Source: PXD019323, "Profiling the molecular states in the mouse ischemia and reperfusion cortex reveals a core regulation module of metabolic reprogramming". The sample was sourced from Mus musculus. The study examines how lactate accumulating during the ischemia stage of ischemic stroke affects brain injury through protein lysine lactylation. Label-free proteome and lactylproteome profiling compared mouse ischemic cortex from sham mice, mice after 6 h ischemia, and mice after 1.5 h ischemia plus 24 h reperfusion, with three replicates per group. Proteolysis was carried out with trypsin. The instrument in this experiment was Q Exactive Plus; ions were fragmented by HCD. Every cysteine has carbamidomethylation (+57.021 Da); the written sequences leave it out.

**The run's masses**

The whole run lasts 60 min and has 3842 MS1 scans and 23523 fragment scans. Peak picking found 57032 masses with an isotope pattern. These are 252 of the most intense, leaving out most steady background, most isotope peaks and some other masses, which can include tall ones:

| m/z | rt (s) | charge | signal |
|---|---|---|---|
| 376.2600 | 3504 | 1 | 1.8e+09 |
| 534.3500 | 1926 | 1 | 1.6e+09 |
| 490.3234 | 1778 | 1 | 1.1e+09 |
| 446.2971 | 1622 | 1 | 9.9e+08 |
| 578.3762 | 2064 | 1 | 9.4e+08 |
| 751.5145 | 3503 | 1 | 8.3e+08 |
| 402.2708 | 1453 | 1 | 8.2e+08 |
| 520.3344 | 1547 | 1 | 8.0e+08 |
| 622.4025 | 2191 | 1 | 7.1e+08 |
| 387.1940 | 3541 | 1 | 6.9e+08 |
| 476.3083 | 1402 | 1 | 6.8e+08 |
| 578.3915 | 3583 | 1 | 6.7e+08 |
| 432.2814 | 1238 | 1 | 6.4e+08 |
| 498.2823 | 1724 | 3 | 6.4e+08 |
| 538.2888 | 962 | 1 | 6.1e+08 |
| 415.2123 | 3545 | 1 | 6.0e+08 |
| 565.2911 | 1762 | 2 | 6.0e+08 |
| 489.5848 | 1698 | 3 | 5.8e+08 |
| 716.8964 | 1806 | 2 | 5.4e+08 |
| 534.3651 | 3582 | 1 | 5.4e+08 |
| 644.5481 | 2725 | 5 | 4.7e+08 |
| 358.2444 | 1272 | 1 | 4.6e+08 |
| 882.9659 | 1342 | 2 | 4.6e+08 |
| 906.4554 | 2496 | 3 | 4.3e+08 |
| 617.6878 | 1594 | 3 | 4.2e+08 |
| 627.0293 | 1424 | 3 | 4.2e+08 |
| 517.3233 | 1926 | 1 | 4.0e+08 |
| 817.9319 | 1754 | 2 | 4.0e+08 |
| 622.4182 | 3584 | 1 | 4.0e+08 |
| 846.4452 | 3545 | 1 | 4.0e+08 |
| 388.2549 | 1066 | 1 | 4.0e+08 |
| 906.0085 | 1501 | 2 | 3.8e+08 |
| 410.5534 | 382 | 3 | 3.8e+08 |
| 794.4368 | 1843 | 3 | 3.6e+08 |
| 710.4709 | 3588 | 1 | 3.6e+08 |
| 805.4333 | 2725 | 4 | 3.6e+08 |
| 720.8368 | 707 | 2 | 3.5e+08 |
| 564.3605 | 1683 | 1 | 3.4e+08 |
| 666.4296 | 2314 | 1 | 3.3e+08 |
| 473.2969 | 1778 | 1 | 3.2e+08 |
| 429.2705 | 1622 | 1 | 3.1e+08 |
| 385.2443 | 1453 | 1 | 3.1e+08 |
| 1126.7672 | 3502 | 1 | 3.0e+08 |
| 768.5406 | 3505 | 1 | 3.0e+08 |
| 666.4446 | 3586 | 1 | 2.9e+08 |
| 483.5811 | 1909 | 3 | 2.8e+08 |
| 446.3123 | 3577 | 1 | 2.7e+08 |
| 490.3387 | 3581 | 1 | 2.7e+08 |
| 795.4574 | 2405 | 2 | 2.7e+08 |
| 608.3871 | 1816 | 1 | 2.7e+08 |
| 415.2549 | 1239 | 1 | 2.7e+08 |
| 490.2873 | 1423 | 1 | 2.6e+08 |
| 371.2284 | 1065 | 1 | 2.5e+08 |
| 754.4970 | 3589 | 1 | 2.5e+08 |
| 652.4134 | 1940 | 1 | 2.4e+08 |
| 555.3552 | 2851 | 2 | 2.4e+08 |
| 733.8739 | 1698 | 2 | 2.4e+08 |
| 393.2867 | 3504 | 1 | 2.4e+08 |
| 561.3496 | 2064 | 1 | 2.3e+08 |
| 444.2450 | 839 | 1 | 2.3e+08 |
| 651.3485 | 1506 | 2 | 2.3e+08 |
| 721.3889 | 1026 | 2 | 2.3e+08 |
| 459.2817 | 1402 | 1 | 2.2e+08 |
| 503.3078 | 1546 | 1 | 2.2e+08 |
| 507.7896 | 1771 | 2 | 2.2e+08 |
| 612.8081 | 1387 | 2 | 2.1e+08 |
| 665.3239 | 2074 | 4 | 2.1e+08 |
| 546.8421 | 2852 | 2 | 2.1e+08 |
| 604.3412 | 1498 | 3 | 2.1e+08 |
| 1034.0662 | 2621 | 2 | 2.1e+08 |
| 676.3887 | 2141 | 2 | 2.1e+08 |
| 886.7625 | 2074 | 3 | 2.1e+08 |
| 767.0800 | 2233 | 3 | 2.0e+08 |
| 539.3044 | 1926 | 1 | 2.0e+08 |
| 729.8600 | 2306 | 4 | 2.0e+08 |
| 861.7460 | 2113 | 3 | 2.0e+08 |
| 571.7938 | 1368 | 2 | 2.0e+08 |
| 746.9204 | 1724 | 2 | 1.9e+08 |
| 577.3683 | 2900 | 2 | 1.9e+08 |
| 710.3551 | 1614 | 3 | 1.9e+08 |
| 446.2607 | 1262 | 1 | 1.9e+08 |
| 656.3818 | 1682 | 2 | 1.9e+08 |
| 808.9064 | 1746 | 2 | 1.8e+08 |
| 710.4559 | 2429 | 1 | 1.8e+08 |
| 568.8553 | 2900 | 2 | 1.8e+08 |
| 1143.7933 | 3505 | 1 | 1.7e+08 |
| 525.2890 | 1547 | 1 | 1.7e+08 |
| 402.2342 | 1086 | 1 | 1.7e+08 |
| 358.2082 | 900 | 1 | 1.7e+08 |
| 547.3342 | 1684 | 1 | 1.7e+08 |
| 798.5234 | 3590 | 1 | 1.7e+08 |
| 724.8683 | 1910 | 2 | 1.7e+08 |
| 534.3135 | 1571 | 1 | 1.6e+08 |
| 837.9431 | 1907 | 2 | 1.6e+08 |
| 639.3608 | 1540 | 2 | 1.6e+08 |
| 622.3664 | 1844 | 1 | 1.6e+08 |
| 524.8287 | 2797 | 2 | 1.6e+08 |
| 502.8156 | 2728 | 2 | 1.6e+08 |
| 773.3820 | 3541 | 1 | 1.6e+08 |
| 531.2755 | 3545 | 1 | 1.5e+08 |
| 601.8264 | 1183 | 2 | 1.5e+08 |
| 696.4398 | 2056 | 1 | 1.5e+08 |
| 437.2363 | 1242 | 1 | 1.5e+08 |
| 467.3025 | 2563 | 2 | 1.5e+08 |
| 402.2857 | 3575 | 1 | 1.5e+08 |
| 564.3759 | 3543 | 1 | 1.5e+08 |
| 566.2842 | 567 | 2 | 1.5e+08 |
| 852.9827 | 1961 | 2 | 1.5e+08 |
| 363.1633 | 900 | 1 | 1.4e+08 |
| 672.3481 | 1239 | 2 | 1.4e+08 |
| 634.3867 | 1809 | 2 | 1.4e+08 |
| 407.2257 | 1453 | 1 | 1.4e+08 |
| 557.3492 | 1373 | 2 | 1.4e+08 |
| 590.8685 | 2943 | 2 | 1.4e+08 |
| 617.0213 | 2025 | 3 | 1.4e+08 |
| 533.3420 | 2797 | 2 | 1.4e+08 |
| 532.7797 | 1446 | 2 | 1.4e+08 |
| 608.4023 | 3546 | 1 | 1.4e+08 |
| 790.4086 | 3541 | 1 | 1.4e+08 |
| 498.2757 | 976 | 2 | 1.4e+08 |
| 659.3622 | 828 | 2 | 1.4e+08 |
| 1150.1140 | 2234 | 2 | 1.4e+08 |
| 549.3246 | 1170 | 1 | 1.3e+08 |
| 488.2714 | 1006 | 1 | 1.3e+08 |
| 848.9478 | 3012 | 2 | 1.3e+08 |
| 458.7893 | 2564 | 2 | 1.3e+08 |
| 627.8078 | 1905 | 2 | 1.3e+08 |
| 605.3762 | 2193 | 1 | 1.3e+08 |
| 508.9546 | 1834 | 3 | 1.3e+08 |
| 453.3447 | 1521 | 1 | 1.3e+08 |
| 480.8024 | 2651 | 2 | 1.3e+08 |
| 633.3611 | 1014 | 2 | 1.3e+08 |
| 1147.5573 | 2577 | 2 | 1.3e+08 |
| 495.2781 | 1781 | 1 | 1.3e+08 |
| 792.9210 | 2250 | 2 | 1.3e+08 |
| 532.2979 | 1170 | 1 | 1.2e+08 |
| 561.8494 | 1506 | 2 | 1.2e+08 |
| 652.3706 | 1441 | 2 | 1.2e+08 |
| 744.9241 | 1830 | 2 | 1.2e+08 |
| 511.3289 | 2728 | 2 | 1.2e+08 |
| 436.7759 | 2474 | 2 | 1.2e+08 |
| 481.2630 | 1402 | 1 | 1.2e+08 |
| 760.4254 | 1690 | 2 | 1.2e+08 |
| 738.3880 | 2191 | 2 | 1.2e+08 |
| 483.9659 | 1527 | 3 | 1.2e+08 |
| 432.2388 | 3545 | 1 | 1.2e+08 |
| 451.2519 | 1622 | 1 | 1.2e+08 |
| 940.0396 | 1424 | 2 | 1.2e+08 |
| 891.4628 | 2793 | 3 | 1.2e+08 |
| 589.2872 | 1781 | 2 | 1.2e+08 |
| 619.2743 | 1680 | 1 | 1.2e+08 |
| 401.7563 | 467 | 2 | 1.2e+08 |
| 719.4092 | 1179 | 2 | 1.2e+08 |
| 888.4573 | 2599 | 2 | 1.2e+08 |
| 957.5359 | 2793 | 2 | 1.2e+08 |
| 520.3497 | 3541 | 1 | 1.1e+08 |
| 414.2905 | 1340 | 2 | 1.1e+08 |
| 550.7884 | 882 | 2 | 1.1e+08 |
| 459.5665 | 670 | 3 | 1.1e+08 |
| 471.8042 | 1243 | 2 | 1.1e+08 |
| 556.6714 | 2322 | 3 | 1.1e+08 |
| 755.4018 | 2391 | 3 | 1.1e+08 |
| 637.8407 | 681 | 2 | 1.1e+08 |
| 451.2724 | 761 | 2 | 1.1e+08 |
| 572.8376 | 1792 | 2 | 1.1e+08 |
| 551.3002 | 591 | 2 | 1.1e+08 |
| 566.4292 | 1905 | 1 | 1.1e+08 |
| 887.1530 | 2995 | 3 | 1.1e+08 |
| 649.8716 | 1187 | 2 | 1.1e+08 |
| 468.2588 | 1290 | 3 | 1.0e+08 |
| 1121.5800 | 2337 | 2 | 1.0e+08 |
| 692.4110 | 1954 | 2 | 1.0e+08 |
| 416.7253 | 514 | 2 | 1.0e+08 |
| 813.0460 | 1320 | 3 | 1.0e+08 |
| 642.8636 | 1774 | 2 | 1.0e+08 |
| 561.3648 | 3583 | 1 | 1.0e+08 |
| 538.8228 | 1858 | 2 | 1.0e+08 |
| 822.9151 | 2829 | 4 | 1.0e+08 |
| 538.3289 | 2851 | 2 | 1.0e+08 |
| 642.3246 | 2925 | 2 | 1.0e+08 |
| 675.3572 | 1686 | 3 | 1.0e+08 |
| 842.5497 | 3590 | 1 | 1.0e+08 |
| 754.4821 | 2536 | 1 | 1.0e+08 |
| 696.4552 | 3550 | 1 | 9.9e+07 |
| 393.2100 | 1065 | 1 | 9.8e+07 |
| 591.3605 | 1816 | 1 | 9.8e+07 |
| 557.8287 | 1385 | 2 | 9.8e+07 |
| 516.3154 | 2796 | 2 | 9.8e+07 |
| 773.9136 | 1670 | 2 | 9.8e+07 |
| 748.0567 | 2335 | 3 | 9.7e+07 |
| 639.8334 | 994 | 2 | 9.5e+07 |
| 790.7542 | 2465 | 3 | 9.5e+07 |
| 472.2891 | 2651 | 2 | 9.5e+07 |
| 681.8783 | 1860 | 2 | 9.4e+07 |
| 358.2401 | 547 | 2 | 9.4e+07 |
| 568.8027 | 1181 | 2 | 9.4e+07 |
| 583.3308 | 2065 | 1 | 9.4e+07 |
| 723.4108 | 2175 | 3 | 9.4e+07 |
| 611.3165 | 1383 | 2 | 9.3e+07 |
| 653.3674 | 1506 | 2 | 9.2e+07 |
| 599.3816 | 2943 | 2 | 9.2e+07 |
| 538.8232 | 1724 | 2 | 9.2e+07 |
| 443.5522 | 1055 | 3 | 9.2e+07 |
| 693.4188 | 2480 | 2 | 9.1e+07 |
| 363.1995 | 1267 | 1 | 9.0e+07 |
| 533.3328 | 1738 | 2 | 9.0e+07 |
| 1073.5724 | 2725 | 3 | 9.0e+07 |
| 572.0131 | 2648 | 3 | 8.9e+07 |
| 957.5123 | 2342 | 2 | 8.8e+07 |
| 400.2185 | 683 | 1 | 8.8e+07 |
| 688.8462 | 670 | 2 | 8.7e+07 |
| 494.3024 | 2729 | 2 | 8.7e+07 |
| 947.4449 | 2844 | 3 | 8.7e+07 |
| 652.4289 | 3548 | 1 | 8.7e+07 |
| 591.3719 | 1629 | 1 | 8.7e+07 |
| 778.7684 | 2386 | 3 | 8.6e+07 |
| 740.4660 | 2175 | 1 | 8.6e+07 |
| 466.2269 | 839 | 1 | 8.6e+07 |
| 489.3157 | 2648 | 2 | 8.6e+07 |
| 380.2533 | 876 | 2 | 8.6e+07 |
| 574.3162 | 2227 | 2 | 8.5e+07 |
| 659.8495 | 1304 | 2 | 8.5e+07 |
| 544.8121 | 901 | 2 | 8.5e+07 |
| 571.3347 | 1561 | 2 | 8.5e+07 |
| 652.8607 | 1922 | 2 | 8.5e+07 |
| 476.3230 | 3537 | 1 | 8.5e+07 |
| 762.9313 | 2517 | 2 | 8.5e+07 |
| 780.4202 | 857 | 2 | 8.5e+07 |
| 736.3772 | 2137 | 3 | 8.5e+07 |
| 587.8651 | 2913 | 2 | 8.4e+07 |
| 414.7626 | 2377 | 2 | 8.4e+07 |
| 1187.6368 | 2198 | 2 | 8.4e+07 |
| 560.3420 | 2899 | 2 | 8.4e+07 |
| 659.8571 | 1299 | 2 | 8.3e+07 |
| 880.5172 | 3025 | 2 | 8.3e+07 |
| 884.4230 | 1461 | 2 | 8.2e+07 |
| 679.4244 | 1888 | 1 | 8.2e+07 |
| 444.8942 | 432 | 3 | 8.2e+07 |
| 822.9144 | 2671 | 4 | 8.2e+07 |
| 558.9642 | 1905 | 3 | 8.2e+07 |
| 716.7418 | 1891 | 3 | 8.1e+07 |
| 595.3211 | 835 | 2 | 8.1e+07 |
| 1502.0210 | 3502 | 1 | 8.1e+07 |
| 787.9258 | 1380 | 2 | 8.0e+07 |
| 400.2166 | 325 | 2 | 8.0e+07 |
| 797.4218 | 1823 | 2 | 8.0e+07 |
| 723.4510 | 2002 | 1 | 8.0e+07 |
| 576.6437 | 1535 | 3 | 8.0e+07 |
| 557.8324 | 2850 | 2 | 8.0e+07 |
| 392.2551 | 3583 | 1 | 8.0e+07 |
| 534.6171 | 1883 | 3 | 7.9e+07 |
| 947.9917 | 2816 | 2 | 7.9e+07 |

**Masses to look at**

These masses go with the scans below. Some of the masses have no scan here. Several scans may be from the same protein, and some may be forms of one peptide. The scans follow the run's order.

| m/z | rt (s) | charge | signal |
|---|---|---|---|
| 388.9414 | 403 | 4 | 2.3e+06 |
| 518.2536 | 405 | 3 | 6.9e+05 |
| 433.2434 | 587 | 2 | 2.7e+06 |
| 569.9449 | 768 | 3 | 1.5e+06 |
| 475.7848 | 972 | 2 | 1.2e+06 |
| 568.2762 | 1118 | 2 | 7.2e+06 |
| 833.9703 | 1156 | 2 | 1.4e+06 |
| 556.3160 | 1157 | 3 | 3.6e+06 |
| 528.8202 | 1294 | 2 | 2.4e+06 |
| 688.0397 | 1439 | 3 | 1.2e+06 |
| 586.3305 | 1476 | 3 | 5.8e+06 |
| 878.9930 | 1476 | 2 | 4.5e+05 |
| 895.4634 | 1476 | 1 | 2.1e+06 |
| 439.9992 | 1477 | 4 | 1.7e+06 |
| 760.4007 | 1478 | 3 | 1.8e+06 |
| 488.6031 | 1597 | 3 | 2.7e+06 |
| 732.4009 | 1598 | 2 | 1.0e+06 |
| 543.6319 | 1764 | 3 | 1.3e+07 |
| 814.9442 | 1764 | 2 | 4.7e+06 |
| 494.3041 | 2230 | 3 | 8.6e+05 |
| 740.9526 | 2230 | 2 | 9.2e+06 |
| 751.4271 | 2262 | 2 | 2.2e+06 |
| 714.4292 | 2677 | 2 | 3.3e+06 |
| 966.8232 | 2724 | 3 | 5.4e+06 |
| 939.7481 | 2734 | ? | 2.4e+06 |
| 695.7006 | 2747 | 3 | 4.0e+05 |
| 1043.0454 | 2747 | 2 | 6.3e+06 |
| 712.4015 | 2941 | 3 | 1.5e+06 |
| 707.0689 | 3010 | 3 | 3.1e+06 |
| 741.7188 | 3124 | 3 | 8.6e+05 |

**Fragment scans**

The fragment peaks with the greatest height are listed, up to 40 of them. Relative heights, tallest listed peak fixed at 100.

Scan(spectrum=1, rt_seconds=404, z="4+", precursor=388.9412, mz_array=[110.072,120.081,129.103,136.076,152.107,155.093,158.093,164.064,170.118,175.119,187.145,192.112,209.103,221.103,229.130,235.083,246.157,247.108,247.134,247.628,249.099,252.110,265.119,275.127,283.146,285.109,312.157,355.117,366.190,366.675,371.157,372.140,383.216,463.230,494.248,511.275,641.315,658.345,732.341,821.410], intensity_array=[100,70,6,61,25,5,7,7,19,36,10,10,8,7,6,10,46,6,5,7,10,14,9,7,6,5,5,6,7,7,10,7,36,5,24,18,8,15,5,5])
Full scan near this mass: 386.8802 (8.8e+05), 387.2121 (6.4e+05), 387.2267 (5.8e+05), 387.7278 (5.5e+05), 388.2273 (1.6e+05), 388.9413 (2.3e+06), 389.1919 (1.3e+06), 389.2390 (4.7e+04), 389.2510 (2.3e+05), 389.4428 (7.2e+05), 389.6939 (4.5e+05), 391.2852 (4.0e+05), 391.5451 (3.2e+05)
Annotated peaks:
m/z 175.12: y1 +R
m/z 246.16: y2 +A
m/z 383.22: y3 +H
m/z 192.11: y3++
m/z 511.28: y4 +Q
m/z 658.35: y5 +F
m/z 821.41: y6 +Y
m/z 252.11: b2 +NH
m/z 732.34: b5 +HK[hydroxyisobutyryl]E
m/z 366.68: b5++
m/z 158.09: y1-NH3
m/z 229.13: y2-NH3
m/z 366.19: y3-NH3
m/z 494.25: y4-NH3
m/z 247.63: y4-NH3++
m/z 641.32: y5-NH3
m/z 235.08: b2-NH3
m/z 371.16: b3-H2O
m/z 372.14: b3-NH3
m/z 209.10: HA internal
m/z 275.13: HH internal
m/z 110.07: imm. H
m/z 120.08: imm. F
m/z 136.08: imm. Y
Peptide: NHHK[hydroxyisobutyryl]EYFQHAR (0.85); alternatively other (0.15)

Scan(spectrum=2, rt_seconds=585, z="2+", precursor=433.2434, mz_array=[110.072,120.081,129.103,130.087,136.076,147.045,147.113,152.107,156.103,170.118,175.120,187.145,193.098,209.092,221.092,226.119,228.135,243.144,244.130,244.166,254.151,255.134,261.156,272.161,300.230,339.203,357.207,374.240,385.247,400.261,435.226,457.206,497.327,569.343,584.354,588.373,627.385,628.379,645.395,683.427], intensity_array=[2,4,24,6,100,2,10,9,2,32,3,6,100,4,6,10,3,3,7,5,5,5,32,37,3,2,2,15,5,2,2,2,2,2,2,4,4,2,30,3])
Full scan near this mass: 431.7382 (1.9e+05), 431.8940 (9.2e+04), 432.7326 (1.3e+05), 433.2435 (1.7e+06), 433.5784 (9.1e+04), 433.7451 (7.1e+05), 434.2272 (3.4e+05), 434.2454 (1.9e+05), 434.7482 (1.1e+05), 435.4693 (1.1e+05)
Annotated peaks:
m/z 147.11: y1 +K
m/z 261.16: y2 +N
m/z 374.24: y3 +I
m/z 588.37: y4 +K[hydroxyisobutyryl]
m/z 645.40: y5 +G
m/z 221.09: b2 +GY
m/z 129.10: y1-H2O
m/z 130.09: y1-NH3
m/z 243.14: y2-H2O
m/z 244.13: y2-NH3
m/z 193.10: a2
m/z 228.14: IN internal
m/z 244.17: GK[hydroxyisobutyryl]-CO internal
m/z 272.16: GK[hydroxyisobutyryl] internal
m/z 385.25: GK[hydroxyisobutyryl]I internal
m/z 435.23: YGK[hydroxyisobutyryl] internal
m/z 136.08: imm. Y
Peptide: GYGK[hydroxyisobutyryl]INK (0.90)

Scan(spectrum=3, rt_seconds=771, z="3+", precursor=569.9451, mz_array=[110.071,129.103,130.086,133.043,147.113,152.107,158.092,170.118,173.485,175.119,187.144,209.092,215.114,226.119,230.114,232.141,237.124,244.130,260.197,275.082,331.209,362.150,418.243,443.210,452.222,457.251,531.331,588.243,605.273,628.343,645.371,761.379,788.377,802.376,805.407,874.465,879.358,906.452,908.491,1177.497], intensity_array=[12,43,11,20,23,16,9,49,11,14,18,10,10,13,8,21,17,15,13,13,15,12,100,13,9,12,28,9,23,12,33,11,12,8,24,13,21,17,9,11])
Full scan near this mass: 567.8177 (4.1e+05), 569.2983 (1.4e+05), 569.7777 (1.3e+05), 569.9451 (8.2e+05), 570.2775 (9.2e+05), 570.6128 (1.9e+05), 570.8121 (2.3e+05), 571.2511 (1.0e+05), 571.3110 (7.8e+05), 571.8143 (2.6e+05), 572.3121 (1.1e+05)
Annotated peaks:
m/z 175.12: y1 +R
m/z 232.14: y2 +G
m/z 331.21: y3 +V
m/z 418.24: y4 +S
m/z 531.33: y5 +I
m/z 645.37: y6 +N
m/z 805.41: y7 +C
m/z 906.45: y8 +T
m/z 244.13: b2 +KD
m/z 588.24: b5 +PSC
m/z 802.38: b6 +K[hydroxyisobutyryl]
m/z 452.22: b7++ +T
m/z 1177.50: b9 +CN
m/z 158.09: y1-NH3
m/z 215.11: y2-NH3
m/z 628.34: y6-NH3
m/z 788.38: y7-NH3
m/z 226.12: b2-H2O
m/z 443.21: b7-H2O++
m/z 275.08: CN internal
m/z 133.04: imm. C(cam)
Peptide: KDPSCK[hydroxyisobutyryl]TCNISVGR (0.90)

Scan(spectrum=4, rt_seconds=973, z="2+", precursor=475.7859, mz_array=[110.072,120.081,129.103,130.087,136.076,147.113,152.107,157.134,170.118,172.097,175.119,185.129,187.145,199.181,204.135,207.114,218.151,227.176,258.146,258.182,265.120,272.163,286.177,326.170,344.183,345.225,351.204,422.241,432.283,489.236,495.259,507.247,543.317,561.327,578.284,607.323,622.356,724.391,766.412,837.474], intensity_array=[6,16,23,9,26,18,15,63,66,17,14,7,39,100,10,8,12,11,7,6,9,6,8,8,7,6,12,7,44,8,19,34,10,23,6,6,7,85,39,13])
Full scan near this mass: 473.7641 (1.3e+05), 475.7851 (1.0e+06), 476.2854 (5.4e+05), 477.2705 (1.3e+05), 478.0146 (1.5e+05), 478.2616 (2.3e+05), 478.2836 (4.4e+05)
Annotated peaks:
m/z 147.11: y1 +K
m/z 218.15: y2 +A
m/z 432.28: y3 +K[hydroxyisobutyryl]
m/z 561.33: y4 +E
m/z 724.39: y5 +Y
m/z 837.47: y6 +I
m/z 227.18: b2 +LI
m/z 129.10: y1-H2O
m/z 130.09: y1-NH3
m/z 543.32: y4-H2O
m/z 272.16: y4-H2O++
m/z 199.18: a2
m/z 258.18: K[hydroxyisobutyryl]A-CO internal
m/z 286.18: K[hydroxyisobutyryl]A internal
m/z 326.17: EK[hydroxyisobutyryl]-H2O internal
m/z 344.18: EK[hydroxyisobutyryl] internal
m/z 489.24: YEK[hydroxyisobutyryl]-H2O internal
m/z 507.25: YEK[hydroxyisobutyryl] internal
m/z 578.28: YEK[hydroxyisobutyryl]A internal
m/z 136.08: imm. Y
Peptide: LIYEK[hydroxyisobutyryl]AK (0.90)

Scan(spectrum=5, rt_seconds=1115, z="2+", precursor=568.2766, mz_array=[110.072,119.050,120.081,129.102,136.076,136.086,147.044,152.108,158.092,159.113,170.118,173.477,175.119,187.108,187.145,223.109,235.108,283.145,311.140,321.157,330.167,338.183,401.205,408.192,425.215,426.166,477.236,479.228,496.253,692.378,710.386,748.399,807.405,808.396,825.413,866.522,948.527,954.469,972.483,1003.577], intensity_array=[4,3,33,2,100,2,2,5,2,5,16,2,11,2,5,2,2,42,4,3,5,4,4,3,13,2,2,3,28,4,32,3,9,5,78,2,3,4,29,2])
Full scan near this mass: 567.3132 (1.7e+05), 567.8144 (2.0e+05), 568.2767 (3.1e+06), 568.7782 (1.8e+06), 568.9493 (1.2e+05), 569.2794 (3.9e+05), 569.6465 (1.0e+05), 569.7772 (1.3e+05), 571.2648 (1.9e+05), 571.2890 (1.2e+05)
Annotated peaks:
m/z 175.12: y1 +R
m/z 338.18: y2 +Y
m/z 425.22: y3 +S
m/z 496.25: y4 +A
m/z 710.39: y5 +K[hydroxyisobutyryl]
m/z 825.41: y6 +D
m/z 972.48: y7 +F
m/z 311.14: b2 +YF
m/z 426.17: b3 +D
m/z 158.09: y1-NH3
m/z 321.16: y2-NH3
m/z 408.19: y3-NH3
m/z 479.23: y4-NH3
m/z 692.38: y5-H2O
m/z 807.41: y6-H2O
m/z 954.47: y7-H2O
m/z 283.15: a2
m/z 330.17: DK[hydroxyisobutyryl] internal
m/z 401.21: DK[hydroxyisobutyryl]A internal
m/z 477.24: FDK[hydroxyisobutyryl] internal
m/z 120.08: imm. F
m/z 136.08: imm. Y
Peptide: YFDK[hydroxyisobutyryl]ASYR (0.90)

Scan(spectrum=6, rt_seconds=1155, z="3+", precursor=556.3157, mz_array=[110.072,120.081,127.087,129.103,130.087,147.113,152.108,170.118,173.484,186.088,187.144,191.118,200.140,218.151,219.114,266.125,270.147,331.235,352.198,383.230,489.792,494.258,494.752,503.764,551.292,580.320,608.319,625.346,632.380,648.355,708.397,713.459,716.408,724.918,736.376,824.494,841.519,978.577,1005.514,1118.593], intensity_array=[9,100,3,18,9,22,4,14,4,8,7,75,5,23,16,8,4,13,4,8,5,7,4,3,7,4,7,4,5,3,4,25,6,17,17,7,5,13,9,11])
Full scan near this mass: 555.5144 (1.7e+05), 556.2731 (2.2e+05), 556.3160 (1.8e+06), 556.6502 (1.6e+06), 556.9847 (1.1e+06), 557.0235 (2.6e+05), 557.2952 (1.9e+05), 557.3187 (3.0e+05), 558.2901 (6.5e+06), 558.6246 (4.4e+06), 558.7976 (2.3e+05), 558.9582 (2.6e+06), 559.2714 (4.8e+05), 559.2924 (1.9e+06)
Annotated peaks:
m/z 147.11: y1 +K
m/z 218.15: y2 +A
m/z 331.24: y3 +I
m/z 713.46: y7
m/z 841.52: y8 +Q
m/z 978.58: y9 +H
m/z 489.79: y9++
m/z 632.38: y11++ +AK[hydroxyisobutyryl]
m/z 724.92: y13++ +GQ
m/z 219.11: b2 +AF
m/z 129.10: y1-H2O
m/z 130.09: y1-NH3
m/z 200.14: y2-H2O
m/z 824.49: y8-NH3
m/z 716.41: y13-NH3++
m/z 191.12: a2
m/z 186.09: GQ internal
m/z 266.13: HQ internal
m/z 270.15: PTA internal
m/z 352.20: K[hydroxyisobutyryl]H internal
m/z 383.23: PTAI internal
m/z 551.29: QAK[hydroxyisobutyryl]H internal
m/z 110.07: imm. H
m/z 120.08: imm. F
Peptide: AFGQAK[hydroxyisobutyryl]HQPTAIIAK (0.90)

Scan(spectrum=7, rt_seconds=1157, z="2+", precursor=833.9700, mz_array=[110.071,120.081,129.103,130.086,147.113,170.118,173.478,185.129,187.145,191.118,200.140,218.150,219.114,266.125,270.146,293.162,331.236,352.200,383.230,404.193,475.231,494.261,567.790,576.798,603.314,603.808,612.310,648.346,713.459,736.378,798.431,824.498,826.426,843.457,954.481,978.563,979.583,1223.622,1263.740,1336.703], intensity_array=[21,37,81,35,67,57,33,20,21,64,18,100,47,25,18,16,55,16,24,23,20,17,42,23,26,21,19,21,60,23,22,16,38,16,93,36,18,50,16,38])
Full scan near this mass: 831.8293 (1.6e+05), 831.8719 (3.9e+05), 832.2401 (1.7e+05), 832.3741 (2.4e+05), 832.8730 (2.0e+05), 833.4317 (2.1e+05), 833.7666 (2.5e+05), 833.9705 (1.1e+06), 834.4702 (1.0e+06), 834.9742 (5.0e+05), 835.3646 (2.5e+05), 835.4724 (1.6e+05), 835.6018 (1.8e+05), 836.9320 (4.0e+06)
The same neutral mass as scan 6, in a different charge state and at about the same time. The peaks in common include that scan's b2, y1, y2, y3 and y7.
Annotated peaks:
m/z 147.11: y1 +K
m/z 218.15: y2 +A
m/z 331.24: y3 +I
m/z 713.46: y7
m/z 1263.74: y11
m/z 219.11: b2 +AF
m/z 404.19: b4 +GQ
m/z 475.23: b5 +A
m/z 826.43: b7 +K[hydroxyisobutyryl]H
m/z 954.48: b8 +Q
m/z 576.80: b10++ +PT
m/z 1223.62: b11 +A
m/z 612.31: b11++
m/z 1336.70: b12 +I
m/z 129.10: y1-H2O
m/z 130.09: y1-NH3
m/z 200.14: y2-H2O
m/z 824.50: y8-NH3
m/z 567.79: b10-H2O++
m/z 603.31: b11-H2O++
m/z 191.12: a2
m/z 798.43: a7
m/z 185.13: AI internal
m/z 266.13: HQ internal
m/z 270.15: PTA internal
m/z 352.20: K[hydroxyisobutyryl]H internal
m/z 383.23: PTAI internal
m/z 110.07: imm. H
m/z 120.08: imm. F
Peptide: AFGQAK[hydroxyisobutyryl]HQPTAIIAK (0.90)

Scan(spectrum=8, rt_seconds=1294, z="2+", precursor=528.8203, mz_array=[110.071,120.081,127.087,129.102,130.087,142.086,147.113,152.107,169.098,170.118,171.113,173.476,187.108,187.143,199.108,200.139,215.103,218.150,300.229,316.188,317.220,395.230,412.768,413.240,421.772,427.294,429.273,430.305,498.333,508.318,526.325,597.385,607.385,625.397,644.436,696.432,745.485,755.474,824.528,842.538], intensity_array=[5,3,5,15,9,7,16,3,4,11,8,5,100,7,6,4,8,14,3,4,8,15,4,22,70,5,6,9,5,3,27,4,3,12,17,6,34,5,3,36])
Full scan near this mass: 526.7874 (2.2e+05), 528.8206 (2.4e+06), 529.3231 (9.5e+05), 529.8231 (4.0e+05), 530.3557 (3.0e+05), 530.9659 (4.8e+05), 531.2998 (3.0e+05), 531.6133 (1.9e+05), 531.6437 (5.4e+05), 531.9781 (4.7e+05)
Annotated peaks:
m/z 147.11: y1 +K
m/z 218.15: y2 +A
m/z 317.22: y3 +V
m/z 430.31: y4 +L
m/z 644.44: y5 +K[hydroxyisobutyryl]
m/z 745.49: y6 +T
m/z 842.54: y7 +P
m/z 421.77: y7++
m/z 215.10: b2 +DV
m/z 129.10: y1-H2O
m/z 130.09: y1-NH3
m/z 200.14: y2-H2O
m/z 824.53: y7-H2O
m/z 412.77: y7-H2O++
m/z 187.11: a2
m/z 171.11: VA internal
m/z 199.11: PT internal
m/z 316.19: TK[hydroxyisobutyryl] internal
m/z 395.23: PTK[hydroxyisobutyryl]-H2O internal
m/z 413.24: PTK[hydroxyisobutyryl] internal
m/z 427.29: K[hydroxyisobutyryl]LV internal
m/z 429.27: TK[hydroxyisobutyryl]L internal
m/z 498.33: K[hydroxyisobutyryl]LVA internal
m/z 526.33: PTK[hydroxyisobutyryl]L internal
m/z 625.40: PTK[hydroxyisobutyryl]LV internal
m/z 696.43: PTK[hydroxyisobutyryl]LVA internal
Peptide: DVPTK[hydroxyisobutyryl]LVAK (0.90)

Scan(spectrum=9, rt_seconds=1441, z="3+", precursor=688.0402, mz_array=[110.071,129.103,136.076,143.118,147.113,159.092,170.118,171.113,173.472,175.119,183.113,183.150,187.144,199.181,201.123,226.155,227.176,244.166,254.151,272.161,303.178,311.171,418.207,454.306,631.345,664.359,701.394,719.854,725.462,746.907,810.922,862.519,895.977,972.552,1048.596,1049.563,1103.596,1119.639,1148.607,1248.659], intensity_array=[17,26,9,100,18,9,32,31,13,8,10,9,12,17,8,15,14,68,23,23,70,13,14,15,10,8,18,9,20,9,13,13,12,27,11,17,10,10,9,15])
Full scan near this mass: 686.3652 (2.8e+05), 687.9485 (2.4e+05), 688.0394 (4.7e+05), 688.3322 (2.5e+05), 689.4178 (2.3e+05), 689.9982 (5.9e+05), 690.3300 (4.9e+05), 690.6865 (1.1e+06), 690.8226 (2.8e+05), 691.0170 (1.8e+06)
Annotated peaks:
m/z 147.11: y1 +K
m/z 244.17: y2 +P
m/z 454.31: y4 +PL
m/z 725.46: y6 +GK[hydroxyisobutyryl]
m/z 862.52: y7 +H
m/z 1048.60: y8 +W
m/z 1119.64: y9 +A
m/z 1248.66: y10 +E
m/z 810.92: y13++ +EDK
m/z 895.98: y15++ +GI
m/z 171.11: b2 +GI
m/z 272.16: b3 +T
m/z 129.10: y1-H2O
m/z 226.16: y2-H2O
m/z 254.15: b3-H2O
m/z 311.17: b4-H2O
m/z 143.12: a2
m/z 110.07: imm. H
m/z 159.09: imm. W
Peptide: GITGIEDKEAWHGK[hydroxyisobutyryl]PLPK (0.85); alternatively other (0.15)

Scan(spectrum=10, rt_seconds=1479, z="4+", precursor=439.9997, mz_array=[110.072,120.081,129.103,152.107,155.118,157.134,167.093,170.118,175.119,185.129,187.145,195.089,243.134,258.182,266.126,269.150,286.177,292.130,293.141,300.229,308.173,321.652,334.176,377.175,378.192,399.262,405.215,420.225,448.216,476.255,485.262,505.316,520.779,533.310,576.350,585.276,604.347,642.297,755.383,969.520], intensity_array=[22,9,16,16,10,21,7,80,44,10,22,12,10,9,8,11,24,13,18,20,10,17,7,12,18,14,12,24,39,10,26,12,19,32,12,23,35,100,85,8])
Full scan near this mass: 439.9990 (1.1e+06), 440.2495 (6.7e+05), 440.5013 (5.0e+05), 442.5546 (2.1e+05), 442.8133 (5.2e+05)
Annotated peaks:
m/z 175.12: y1 +R
m/z 377.18: y3 +SD
m/z 448.22: y4 +A
m/z 585.28: y5 +H
m/z 293.14: y5++
m/z 642.30: y6 +G
m/z 321.65: y6++
m/z 755.38: y7 +L
m/z 378.19: y7++
m/z 969.52: y8 +K[hydroxyisobutyryl]
m/z 485.26: y8++
m/z 520.78: y9++ +A
m/z 420.23: b4
m/z 533.31: b5 +L
m/z 604.35: b6 +A
m/z 476.26: y8-H2O++
m/z 505.32: a5
m/z 576.35: a6
m/z 157.13: LA-CO internal
m/z 167.09: GH-CO internal
m/z 185.13: LA internal
m/z 195.09: GH internal
m/z 258.18: AK[hydroxyisobutyryl]-CO internal
m/z 266.13: GHA internal
m/z 286.18: AK[hydroxyisobutyryl] internal
m/z 292.13: AYG internal
m/z 308.17: LGH internal
m/z 334.18: YGL internal
m/z 399.26: LAK[hydroxyisobutyryl] internal
m/z 405.22: AYGL internal
m/z 110.07: imm. H
Peptide: KAYGLALAK[hydroxyisobutyryl]LGHASDR (0.90)

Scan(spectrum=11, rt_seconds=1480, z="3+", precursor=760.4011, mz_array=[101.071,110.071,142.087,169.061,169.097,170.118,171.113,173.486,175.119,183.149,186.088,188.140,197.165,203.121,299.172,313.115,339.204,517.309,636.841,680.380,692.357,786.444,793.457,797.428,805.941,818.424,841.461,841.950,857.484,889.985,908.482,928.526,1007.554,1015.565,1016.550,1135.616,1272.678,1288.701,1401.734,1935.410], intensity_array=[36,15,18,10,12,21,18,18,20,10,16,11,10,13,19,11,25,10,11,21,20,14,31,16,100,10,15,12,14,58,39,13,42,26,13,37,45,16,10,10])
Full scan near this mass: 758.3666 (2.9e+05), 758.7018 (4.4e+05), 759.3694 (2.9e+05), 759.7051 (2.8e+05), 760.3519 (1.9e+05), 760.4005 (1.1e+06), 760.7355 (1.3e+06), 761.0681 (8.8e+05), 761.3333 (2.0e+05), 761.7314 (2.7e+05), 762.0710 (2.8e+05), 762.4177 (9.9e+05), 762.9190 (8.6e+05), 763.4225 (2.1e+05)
Annotated peaks:
m/z 175.12: y1 +R
m/z 517.31: y3 +QK[hydroxyisobutyryl]
m/z 680.38: y4 +Y
m/z 793.46: y5 +I
m/z 908.48: y6 +D
m/z 1007.55: y7 +V
m/z 1135.62: y8 +Q
m/z 1272.68: y9 +H
m/z 636.84: y9++
m/z 805.94: y12++ +PLQ
m/z 841.46: y13++ +A
m/z 889.99: y14++ +P
m/z 171.11: b2 +LG
m/z 299.17: b3 +Q
m/z 692.36: y10-NH3++
m/z 797.43: y12-NH3++
m/z 169.10: PA internal
m/z 186.09: GQ internal
m/z 339.20: PLQ internal
m/z 101.07: imm. Q
m/z 110.07: imm. H
Peptide: LGQSDPAPLQHQVDIYQK[hydroxyisobutyryl]R (0.90)

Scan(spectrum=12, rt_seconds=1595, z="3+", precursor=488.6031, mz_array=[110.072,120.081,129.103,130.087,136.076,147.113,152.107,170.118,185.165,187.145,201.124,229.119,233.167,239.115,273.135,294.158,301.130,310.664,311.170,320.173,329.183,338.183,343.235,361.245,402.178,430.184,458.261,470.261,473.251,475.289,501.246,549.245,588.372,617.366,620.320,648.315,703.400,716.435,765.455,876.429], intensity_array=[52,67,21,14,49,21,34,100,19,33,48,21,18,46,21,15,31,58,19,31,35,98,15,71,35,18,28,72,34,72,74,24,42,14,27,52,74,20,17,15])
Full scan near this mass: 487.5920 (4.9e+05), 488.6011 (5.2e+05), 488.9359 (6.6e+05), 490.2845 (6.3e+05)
Annotated peaks:
m/z 147.11: y1 +K
m/z 361.25: y2 +K[hydroxyisobutyryl]
m/z 475.29: y3 +N
m/z 588.37: y4 +L
m/z 703.40: y5 +D
m/z 201.12: b2 +VT
m/z 338.18: b3 +H
m/z 501.25: b4 +Y
m/z 648.32: b5 +F
m/z 876.43: b7 +ID
m/z 129.10: y1-H2O
m/z 130.09: y1-NH3
m/z 343.24: y2-H2O
m/z 458.26: y3-NH3
m/z 320.17: b3-H2O
m/z 473.25: a4
m/z 620.32: a5
m/z 229.12: ID internal
m/z 239.12: TH internal
m/z 273.14: HY-CO internal
m/z 301.13: HY internal
m/z 329.18: NK[hydroxyisobutyryl] internal
m/z 402.18: THY internal
m/z 549.25: THYF internal
m/z 110.07: imm. H
m/z 120.08: imm. F
m/z 136.08: imm. Y
Peptide: VTHYFIDLNK[hydroxyisobutyryl]K (0.90)

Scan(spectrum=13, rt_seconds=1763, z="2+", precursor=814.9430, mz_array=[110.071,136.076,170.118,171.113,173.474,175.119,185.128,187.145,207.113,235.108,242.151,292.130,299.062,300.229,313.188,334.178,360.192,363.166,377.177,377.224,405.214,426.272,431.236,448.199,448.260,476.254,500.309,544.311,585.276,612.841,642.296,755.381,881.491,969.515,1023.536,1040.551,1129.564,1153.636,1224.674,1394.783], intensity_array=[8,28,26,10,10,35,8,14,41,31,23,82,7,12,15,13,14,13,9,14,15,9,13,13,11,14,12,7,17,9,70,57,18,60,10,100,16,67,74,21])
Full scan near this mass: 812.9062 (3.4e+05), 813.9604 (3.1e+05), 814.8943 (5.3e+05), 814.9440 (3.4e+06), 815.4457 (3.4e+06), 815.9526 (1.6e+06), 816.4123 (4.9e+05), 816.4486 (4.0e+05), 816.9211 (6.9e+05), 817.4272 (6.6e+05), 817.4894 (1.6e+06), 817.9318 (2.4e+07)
Against scan 10, this peptide measures about 128.10 Da lighter. Recurring here: that scan's y1, y3, y5, y6, y7 and y8. Shifted by that mass: that scan's b4 to 292.13 (b3 here), b5 to 405.21 (b4 here), b6 to 476.25 (b5 here).
Annotated peaks:
m/z 175.12: y1 +R
m/z 377.18: y3 +SD
m/z 585.28: y5 +HA
m/z 642.30: y6 +G
m/z 755.38: y7 +L
m/z 969.52: y8 +K[hydroxyisobutyryl]
m/z 1040.55: y9 +A
m/z 1153.64: y10 +L
m/z 1224.67: y11 +A
m/z 612.84: y11++
m/z 1394.78: y13 +GL
m/z 235.11: b2 +AY
m/z 292.13: b3 +G
m/z 405.21: b4 +L
m/z 476.25: b5 +A
m/z 207.11: a2
m/z 171.11: GL internal
m/z 185.13: LA internal
m/z 242.15: GLA internal
m/z 334.18: YGL internal
m/z 110.07: imm. H
m/z 136.08: imm. Y
Peptide: AYGLALAK[hydroxyisobutyryl]LGHASDR (0.90)

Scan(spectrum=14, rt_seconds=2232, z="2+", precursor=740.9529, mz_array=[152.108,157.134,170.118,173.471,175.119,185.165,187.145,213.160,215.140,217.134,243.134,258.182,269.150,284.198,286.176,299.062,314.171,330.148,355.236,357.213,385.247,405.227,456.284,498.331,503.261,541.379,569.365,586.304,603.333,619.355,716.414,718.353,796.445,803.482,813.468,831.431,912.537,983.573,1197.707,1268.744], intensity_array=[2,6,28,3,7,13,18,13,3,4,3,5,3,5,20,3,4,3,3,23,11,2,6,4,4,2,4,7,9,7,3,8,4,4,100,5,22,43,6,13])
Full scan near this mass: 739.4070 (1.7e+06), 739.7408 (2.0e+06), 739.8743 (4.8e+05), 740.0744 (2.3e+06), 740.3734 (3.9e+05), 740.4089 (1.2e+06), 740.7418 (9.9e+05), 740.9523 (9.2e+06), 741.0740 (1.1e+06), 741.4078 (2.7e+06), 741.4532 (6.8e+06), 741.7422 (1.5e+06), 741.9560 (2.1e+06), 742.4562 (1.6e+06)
Annotated peaks:
m/z 175.12: y1 +R
m/z 603.33: y5
m/z 716.41: y6 +L
m/z 813.47: y7 +P
m/z 912.54: y8 +V
m/z 983.57: y9 +A
m/z 1197.71: y10 +K[hydroxyisobutyryl]
m/z 1268.74: y11 +A
m/z 213.16: b2 +LV
m/z 284.20: b3 +A
m/z 498.33: b4 +K[hydroxyisobutyryl]
m/z 569.37: b5 +A
m/z 586.30: y5-NH3
m/z 796.45: y7-NH3
m/z 185.17: a2
m/z 258.18: AK[hydroxyisobutyryl]-CO internal
m/z 286.18: AK[hydroxyisobutyryl] internal
m/z 330.15: PMT internal
m/z 357.21: AK[hydroxyisobutyryl]A internal
m/z 385.25: VAK[hydroxyisobutyryl] internal
m/z 456.28: VAK[hydroxyisobutyryl]A internal
Peptide: LVAK[hydroxyisobutyryl]AVPLPMTVR (0.90)

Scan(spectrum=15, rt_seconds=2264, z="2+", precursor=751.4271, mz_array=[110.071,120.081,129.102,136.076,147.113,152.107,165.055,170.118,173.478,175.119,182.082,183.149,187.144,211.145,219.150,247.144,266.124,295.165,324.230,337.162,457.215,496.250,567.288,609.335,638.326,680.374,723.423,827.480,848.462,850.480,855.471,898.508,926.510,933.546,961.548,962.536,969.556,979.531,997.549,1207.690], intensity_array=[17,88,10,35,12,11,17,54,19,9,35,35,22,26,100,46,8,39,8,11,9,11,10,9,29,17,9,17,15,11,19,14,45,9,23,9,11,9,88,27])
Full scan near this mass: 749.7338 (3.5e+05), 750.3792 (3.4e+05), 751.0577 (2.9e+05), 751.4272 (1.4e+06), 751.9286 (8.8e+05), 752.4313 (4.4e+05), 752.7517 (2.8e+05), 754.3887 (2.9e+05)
Annotated peaks:
m/z 182.08: y1 +Y
m/z 295.17: y2 +L
m/z 247.14: b2 +FV
m/z 855.47: b7
m/z 926.51: b8 +A
m/z 997.55: b9 +A
m/z 1207.69: b11 +PI
m/z 979.53: b9-H2O
m/z 219.15: a2
m/z 827.48: a7
m/z 969.56: a9
m/z 183.15: PI-CO internal
m/z 211.15: PI internal
m/z 266.12: GHA internal
m/z 324.23: PIL internal
m/z 337.16: GHAA internal
m/z 496.25: SK[hydroxyisobutyryl]GH internal
m/z 110.07: imm. H
m/z 120.08: imm. F
m/z 136.08: imm. Y
Peptide: FVLSK[hydroxyisobutyryl]GHAAPILY (0.90)

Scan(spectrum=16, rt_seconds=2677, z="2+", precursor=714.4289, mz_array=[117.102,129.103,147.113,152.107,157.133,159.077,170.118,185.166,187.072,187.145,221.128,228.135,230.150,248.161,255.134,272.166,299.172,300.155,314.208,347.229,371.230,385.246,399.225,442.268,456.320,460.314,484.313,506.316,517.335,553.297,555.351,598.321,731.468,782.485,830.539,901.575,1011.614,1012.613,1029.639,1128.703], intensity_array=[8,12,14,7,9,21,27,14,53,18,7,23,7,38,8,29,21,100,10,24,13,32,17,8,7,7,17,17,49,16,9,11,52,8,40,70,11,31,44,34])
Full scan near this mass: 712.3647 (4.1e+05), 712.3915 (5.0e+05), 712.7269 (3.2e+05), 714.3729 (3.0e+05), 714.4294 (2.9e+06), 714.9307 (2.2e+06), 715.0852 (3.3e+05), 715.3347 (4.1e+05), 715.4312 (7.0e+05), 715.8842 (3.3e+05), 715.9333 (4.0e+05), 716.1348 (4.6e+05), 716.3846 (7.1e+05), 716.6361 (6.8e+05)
Annotated peaks:
m/z 147.11: y1 +K
m/z 248.16: y2 +T
m/z 347.23: y3 +V
m/z 460.31: y4 +L
m/z 517.34: y5 +G
m/z 731.47: y6 +K[hydroxyisobutyryl]
m/z 830.54: y7 +V
m/z 901.58: y8 +A
m/z 1029.64: y9 +Q
m/z 1128.70: y10 +V
m/z 187.07: b2 +DA
m/z 300.16: b3 +I
m/z 399.23: b4 +V
m/z 598.32: b6 +QA
m/z 129.10: y1-H2O
m/z 230.15: y2-H2O
m/z 1011.61: y9-H2O
m/z 1012.61: y9-NH3
m/z 506.32: y9-H2O++
m/z 159.08: a2
m/z 371.23: a4
m/z 228.14: VQ internal
m/z 299.17: VQA internal
m/z 314.21: VK[hydroxyisobutyryl] internal
m/z 385.25: AVK[hydroxyisobutyryl] internal
m/z 442.27: AVK[hydroxyisobutyryl]G internal
m/z 484.31: VK[hydroxyisobutyryl]GL internal
Peptide: DAIVQAVK[hydroxyisobutyryl]GLVTK (0.90)

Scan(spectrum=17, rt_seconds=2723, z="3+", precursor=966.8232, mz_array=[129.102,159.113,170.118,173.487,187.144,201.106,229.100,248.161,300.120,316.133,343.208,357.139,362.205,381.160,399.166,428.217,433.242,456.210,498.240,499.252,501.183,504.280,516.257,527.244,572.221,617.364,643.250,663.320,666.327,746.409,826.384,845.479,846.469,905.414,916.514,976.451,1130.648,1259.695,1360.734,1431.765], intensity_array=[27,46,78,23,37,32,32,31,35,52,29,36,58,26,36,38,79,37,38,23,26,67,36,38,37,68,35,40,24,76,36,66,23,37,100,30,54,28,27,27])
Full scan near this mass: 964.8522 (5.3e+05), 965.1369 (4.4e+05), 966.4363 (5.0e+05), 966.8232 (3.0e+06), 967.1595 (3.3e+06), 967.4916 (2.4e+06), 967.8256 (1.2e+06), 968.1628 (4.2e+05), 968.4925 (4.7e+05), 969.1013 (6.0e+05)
Annotated peaks:
m/z 248.16: y2 +TK
m/z 362.21: y3 +N
m/z 433.24: y4 +A
m/z 504.28: y5 +A
m/z 617.36: y6 +L
m/z 746.41: y7 +E
m/z 845.48: y8 +V
m/z 916.51: y9 +A
m/z 1130.65: y10 +K[hydroxyisobutyryl]
m/z 1259.70: y11 +E
m/z 1360.73: y12 +T
m/z 1431.77: y13 +A
m/z 129.10: y1-H2O
m/z 159.11: a2
m/z 201.11: PM-CO internal
m/z 229.10: PM internal
m/z 300.12: PSD internal
m/z 316.13: PMS internal
m/z 456.21: PSDGV internal
m/z 527.24: PSDGVA internal
m/z 663.32: PMSTVF internal
Peptide: SVPMSTVFYPSDGVATEK[hydroxyisobutyryl]AVELAANTK (0.40); alternatively other (0.60)

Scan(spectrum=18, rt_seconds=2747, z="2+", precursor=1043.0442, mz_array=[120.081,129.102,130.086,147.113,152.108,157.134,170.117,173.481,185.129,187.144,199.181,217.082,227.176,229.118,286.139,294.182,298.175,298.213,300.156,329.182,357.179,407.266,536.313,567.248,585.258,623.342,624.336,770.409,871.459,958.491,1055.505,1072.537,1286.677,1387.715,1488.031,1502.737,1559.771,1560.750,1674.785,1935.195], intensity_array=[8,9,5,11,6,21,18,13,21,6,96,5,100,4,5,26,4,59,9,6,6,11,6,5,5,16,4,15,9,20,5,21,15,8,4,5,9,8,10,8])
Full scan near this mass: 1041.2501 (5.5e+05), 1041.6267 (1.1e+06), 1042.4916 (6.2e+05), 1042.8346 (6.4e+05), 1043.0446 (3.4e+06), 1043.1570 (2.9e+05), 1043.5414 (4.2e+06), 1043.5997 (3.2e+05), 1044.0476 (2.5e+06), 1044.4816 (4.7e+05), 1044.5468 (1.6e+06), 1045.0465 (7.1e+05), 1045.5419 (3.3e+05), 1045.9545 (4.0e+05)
Annotated peaks:
m/z 147.11: y1 +K
m/z 294.18: y2 +F
m/z 407.27: y3 +L
m/z 536.31: y4 +E
m/z 623.34: y5 +S
m/z 770.41: y6 +F
m/z 871.46: y7 +T
m/z 958.49: y8 +S
m/z 1072.54: y9 +N
m/z 1286.68: y10 +K[hydroxyisobutyryl]
m/z 1387.72: y11 +T
m/z 1502.74: y12 +D
m/z 1559.77: y13 +G
m/z 1674.79: y14 +D
m/z 227.18: b2 +II
m/z 298.21: b3 +A
m/z 129.10: y1-H2O
m/z 130.09: y1-NH3
m/z 1055.51: y9-NH3
m/z 199.18: a2
m/z 157.13: IA-CO internal
m/z 185.13: IA internal
m/z 217.08: DT internal
m/z 229.12: LD internal
m/z 286.14: LDG internal
m/z 300.16: ALD internal
m/z 329.18: K[hydroxyisobutyryl]N internal
m/z 357.18: ALDG internal
m/z 120.08: imm. F
Peptide: IIALDGDTK[hydroxyisobutyryl]NSTFSELFK (0.90)

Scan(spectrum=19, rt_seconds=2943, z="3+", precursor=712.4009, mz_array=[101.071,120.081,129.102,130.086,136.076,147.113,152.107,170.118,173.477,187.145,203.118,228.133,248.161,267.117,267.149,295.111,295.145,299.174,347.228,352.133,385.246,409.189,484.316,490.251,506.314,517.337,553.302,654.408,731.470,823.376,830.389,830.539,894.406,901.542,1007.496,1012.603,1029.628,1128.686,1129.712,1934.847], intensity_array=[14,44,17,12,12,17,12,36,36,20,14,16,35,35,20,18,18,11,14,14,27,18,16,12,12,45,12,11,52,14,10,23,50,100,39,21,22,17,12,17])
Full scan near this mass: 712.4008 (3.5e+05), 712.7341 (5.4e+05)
Against scan 16, the neutral mass is about 707.34 Da heavier. Shared peaks include that scan's y1, y2, y3, y5, y6, y7, y9 and y10. Shifted by that mass: scan 16's b2 to 894.41 (b8 here), b3 to 1007.50 (b9 here).
Annotated peaks:
m/z 147.11: y1 +K
m/z 248.16: y2 +T
m/z 347.23: y3 +V
m/z 517.34: y5 +GL
m/z 731.47: y6 +K[hydroxyisobutyryl]
m/z 830.54: y7 +V
m/z 1029.63: y9 +QA
m/z 1128.69: y10 +V
m/z 295.11: b2 +M[Oxidation]F
m/z 352.13: b3 +G
m/z 823.38: b7
m/z 894.41: b8 +A
m/z 1007.50: b9 +I
m/z 129.10: y1-H2O
m/z 130.09: y1-NH3
m/z 1012.60: y9-NH3
m/z 506.31: y9-H2O++
m/z 267.12: a2
m/z 228.13: VQ internal
m/z 299.17: VQA internal
m/z 385.25: AVK[hydroxyisobutyryl] internal
m/z 484.32: VK[hydroxyisobutyryl]GL internal
m/z 101.07: imm. Q
m/z 120.08: imm. F
Peptide: M[Oxidation]FGIDKDAIVQAVK[hydroxyisobutyryl]GLVTK (0.90)

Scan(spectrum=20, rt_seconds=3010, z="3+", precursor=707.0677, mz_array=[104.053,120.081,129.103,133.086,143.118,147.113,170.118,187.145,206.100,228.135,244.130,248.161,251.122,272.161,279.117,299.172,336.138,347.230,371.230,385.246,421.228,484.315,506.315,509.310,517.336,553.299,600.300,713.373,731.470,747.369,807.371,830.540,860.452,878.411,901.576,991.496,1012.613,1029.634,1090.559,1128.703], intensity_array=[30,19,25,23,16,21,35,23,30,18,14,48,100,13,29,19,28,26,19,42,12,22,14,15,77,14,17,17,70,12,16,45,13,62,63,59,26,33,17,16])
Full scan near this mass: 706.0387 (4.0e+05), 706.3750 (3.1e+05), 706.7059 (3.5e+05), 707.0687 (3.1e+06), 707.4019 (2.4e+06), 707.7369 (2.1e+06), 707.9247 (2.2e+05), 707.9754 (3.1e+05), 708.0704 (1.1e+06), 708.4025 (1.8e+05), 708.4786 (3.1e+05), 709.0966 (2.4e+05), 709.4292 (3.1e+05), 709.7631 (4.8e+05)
Compared with scan 19, the neutral mass is about 16.00 Da lighter. Shared peaks include that scan's y1, y2, y3, y5, y6, y7, y9 and y10. Moved by the same mass: scan 19's b2 to 279.12, b3 to 336.14, b7 to 807.37, b8 to 878.41, b9 to 991.50.
Annotated peaks:
m/z 147.11: y1 +K
m/z 248.16: y2 +T
m/z 347.23: y3 +V
m/z 517.34: y5 +GL
m/z 731.47: y6 +K[hydroxyisobutyryl]
m/z 830.54: y7 +V
m/z 901.58: y8 +A
m/z 1029.63: y9 +Q
m/z 1128.70: y10 +V
m/z 279.12: b2 +MF
m/z 336.14: b3 +G
m/z 807.37: b7
m/z 878.41: b8 +A
m/z 991.50: b9 +I
m/z 1090.56: b10 +V
m/z 129.10: y1-H2O
m/z 1012.61: y9-NH3
m/z 506.32: y9-H2O++
m/z 251.12: a2
m/z 228.14: VQ internal
m/z 244.13: DK internal
m/z 272.16: K[hydroxyisobutyryl]G internal
m/z 299.17: VQA internal
m/z 371.23: VK[hydroxyisobutyryl]G internal
m/z 385.25: AVK[hydroxyisobutyryl] internal
m/z 484.32: VK[hydroxyisobutyryl]GL internal
m/z 104.05: imm. M
m/z 120.08: imm. F
Peptide: MFGIDKDAIVQAVK[hydroxyisobutyryl]GLVTK (0.90)

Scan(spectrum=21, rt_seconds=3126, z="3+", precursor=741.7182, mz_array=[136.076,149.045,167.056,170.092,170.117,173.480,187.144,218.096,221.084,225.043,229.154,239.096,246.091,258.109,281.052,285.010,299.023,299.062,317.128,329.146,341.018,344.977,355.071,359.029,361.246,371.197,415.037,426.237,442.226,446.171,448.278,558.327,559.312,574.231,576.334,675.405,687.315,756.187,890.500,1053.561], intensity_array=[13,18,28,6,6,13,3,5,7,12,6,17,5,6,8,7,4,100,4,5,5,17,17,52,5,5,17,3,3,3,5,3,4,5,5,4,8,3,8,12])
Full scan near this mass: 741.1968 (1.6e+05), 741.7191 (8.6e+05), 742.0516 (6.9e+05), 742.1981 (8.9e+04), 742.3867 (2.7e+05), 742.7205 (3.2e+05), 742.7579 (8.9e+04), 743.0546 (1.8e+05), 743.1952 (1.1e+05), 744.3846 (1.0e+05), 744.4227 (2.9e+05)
Annotated peaks:
m/z 361.25: y2 +K[hydroxyisobutyryl]K
m/z 448.28: y3 +S
m/z 576.33: y4 +Q
m/z 675.41: y5 +V
m/z 890.50: y7 +SQ
m/z 1053.56: y8 +Y
m/z 246.09: b2 +NM
m/z 317.13: b3 +A
m/z 446.17: b4 +E
m/z 574.23: b5 +Q
m/z 687.32: b6 +I
m/z 558.33: y4-H2O
m/z 559.31: y4-NH3
m/z 218.10: a2
m/z 136.08: imm. Y
Peptide: NMAEQIIQEIYSQVQSK[hydroxyisobutyryl]K (0.80); alternatively NMAEQIIQEIYSQVQSKK[hydroxyisobutyryl] (0.10)
Same sequence; the site is what is uncertain.

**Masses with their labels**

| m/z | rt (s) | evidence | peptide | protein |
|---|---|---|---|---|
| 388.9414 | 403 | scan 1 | NHHK[hydroxyisobutyryl]EYFQHAR | Phyhip |
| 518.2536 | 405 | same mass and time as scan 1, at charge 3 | NHHK[hydroxyisobutyryl]EYFQHAR | Phyhip |
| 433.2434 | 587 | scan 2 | GYGK[hydroxyisobutyryl]INK | Rpl7 |
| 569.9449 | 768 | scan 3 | KDPSCK[hydroxyisobutyryl]TCNISVGR | Phyhip (or a close relative) |
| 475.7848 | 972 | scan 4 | LIYEK[hydroxyisobutyryl]AK | Rpl7 |
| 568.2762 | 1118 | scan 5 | YFDK[hydroxyisobutyryl]ASYR | Tkt (or a close relative) |
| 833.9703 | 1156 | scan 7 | AFGQAK[hydroxyisobutyryl]HQPTAIIAK | Tkt |
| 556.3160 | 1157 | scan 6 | AFGQAK[hydroxyisobutyryl]HQPTAIIAK | Tkt |
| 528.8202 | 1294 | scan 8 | DVPTK[hydroxyisobutyryl]LVAK | Phyhip (or a close relative) |
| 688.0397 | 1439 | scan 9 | GITGIEDKEAWHGK[hydroxyisobutyryl]PLPK | Tkt |
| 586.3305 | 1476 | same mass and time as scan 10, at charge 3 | KAYGLALAK[hydroxyisobutyryl]LGHASDR | Tkt |
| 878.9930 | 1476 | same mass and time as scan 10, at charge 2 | KAYGLALAK[hydroxyisobutyryl]LGHASDR | Tkt |
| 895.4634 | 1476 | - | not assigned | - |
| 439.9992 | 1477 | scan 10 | KAYGLALAK[hydroxyisobutyryl]LGHASDR | Tkt |
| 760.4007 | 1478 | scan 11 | LGQSDPAPLQHQVDIYQK[hydroxyisobutyryl]R | Tkt |
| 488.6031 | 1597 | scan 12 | VTHYFIDLNK[hydroxyisobutyryl]K | Phyhip |
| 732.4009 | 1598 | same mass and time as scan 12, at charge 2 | VTHYFIDLNK[hydroxyisobutyryl]K | Phyhip |
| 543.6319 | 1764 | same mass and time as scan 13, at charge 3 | AYGLALAK[hydroxyisobutyryl]LGHASDR | Tkt |
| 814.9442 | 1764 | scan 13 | AYGLALAK[hydroxyisobutyryl]LGHASDR | Tkt |
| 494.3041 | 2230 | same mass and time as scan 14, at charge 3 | LVAK[hydroxyisobutyryl]AVPLPMTVR | Phyhip (or a close relative) |
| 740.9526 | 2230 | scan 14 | LVAK[hydroxyisobutyryl]AVPLPMTVR | Phyhip (or a close relative) |
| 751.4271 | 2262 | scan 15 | FVLSK[hydroxyisobutyryl]GHAAPILY | Tkt (or a close relative) |
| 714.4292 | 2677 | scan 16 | DAIVQAVK[hydroxyisobutyryl]GLVTK | Tkt |
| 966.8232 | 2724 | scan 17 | SVPMSTVFYPSDGVATEK[hydroxyisobutyryl]AVELAANTK (only a guess) | Tkt, if the peptide is right |
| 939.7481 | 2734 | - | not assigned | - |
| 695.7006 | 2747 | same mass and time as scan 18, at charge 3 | IIALDGDTK[hydroxyisobutyryl]NSTFSELFK | Tkt |
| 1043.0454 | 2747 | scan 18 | IIALDGDTK[hydroxyisobutyryl]NSTFSELFK | Tkt |
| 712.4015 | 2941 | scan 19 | M[Oxidation]FGIDKDAIVQAVK[hydroxyisobutyryl]GLVTK | Tkt |
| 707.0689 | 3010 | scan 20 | MFGIDKDAIVQAVK[hydroxyisobutyryl]GLVTK | Tkt |
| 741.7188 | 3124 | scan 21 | NMAEQIIQEIYSQVQSK[hydroxyisobutyryl]K (site uncertain) | Tkt |

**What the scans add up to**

- Scans 1, 3, 8, 12 and 14: 5 peptides of Phytanoyl-CoA hydroxylase-interacting protein (Phyhip, Q8K0S0). These scans cover residues 34-44, 56-73, 143-153 and 317-330 of its 330 residues. 3 of the peptides could also come from a close relative.
- Scans 2 and 4: 2 peptides of Large ribosomal subunit protein uL30 (Rpl7, P14148). These scans cover residues 71-77 and 180-186 of its 270 residues.
- Scans 5, 6, 7, 9, 10, 11, 13, 15, 16, 18, 19, 20 and 21: 11 peptides of Transketolase (Tkt, P40142). These scans cover residues 71-83, 141-148, 187-205, 227-241, 247-282, 319-352 and 604-622 of its 623 residues. 2 of the peptides could also come from a close relative. Scan 17 may belong here too.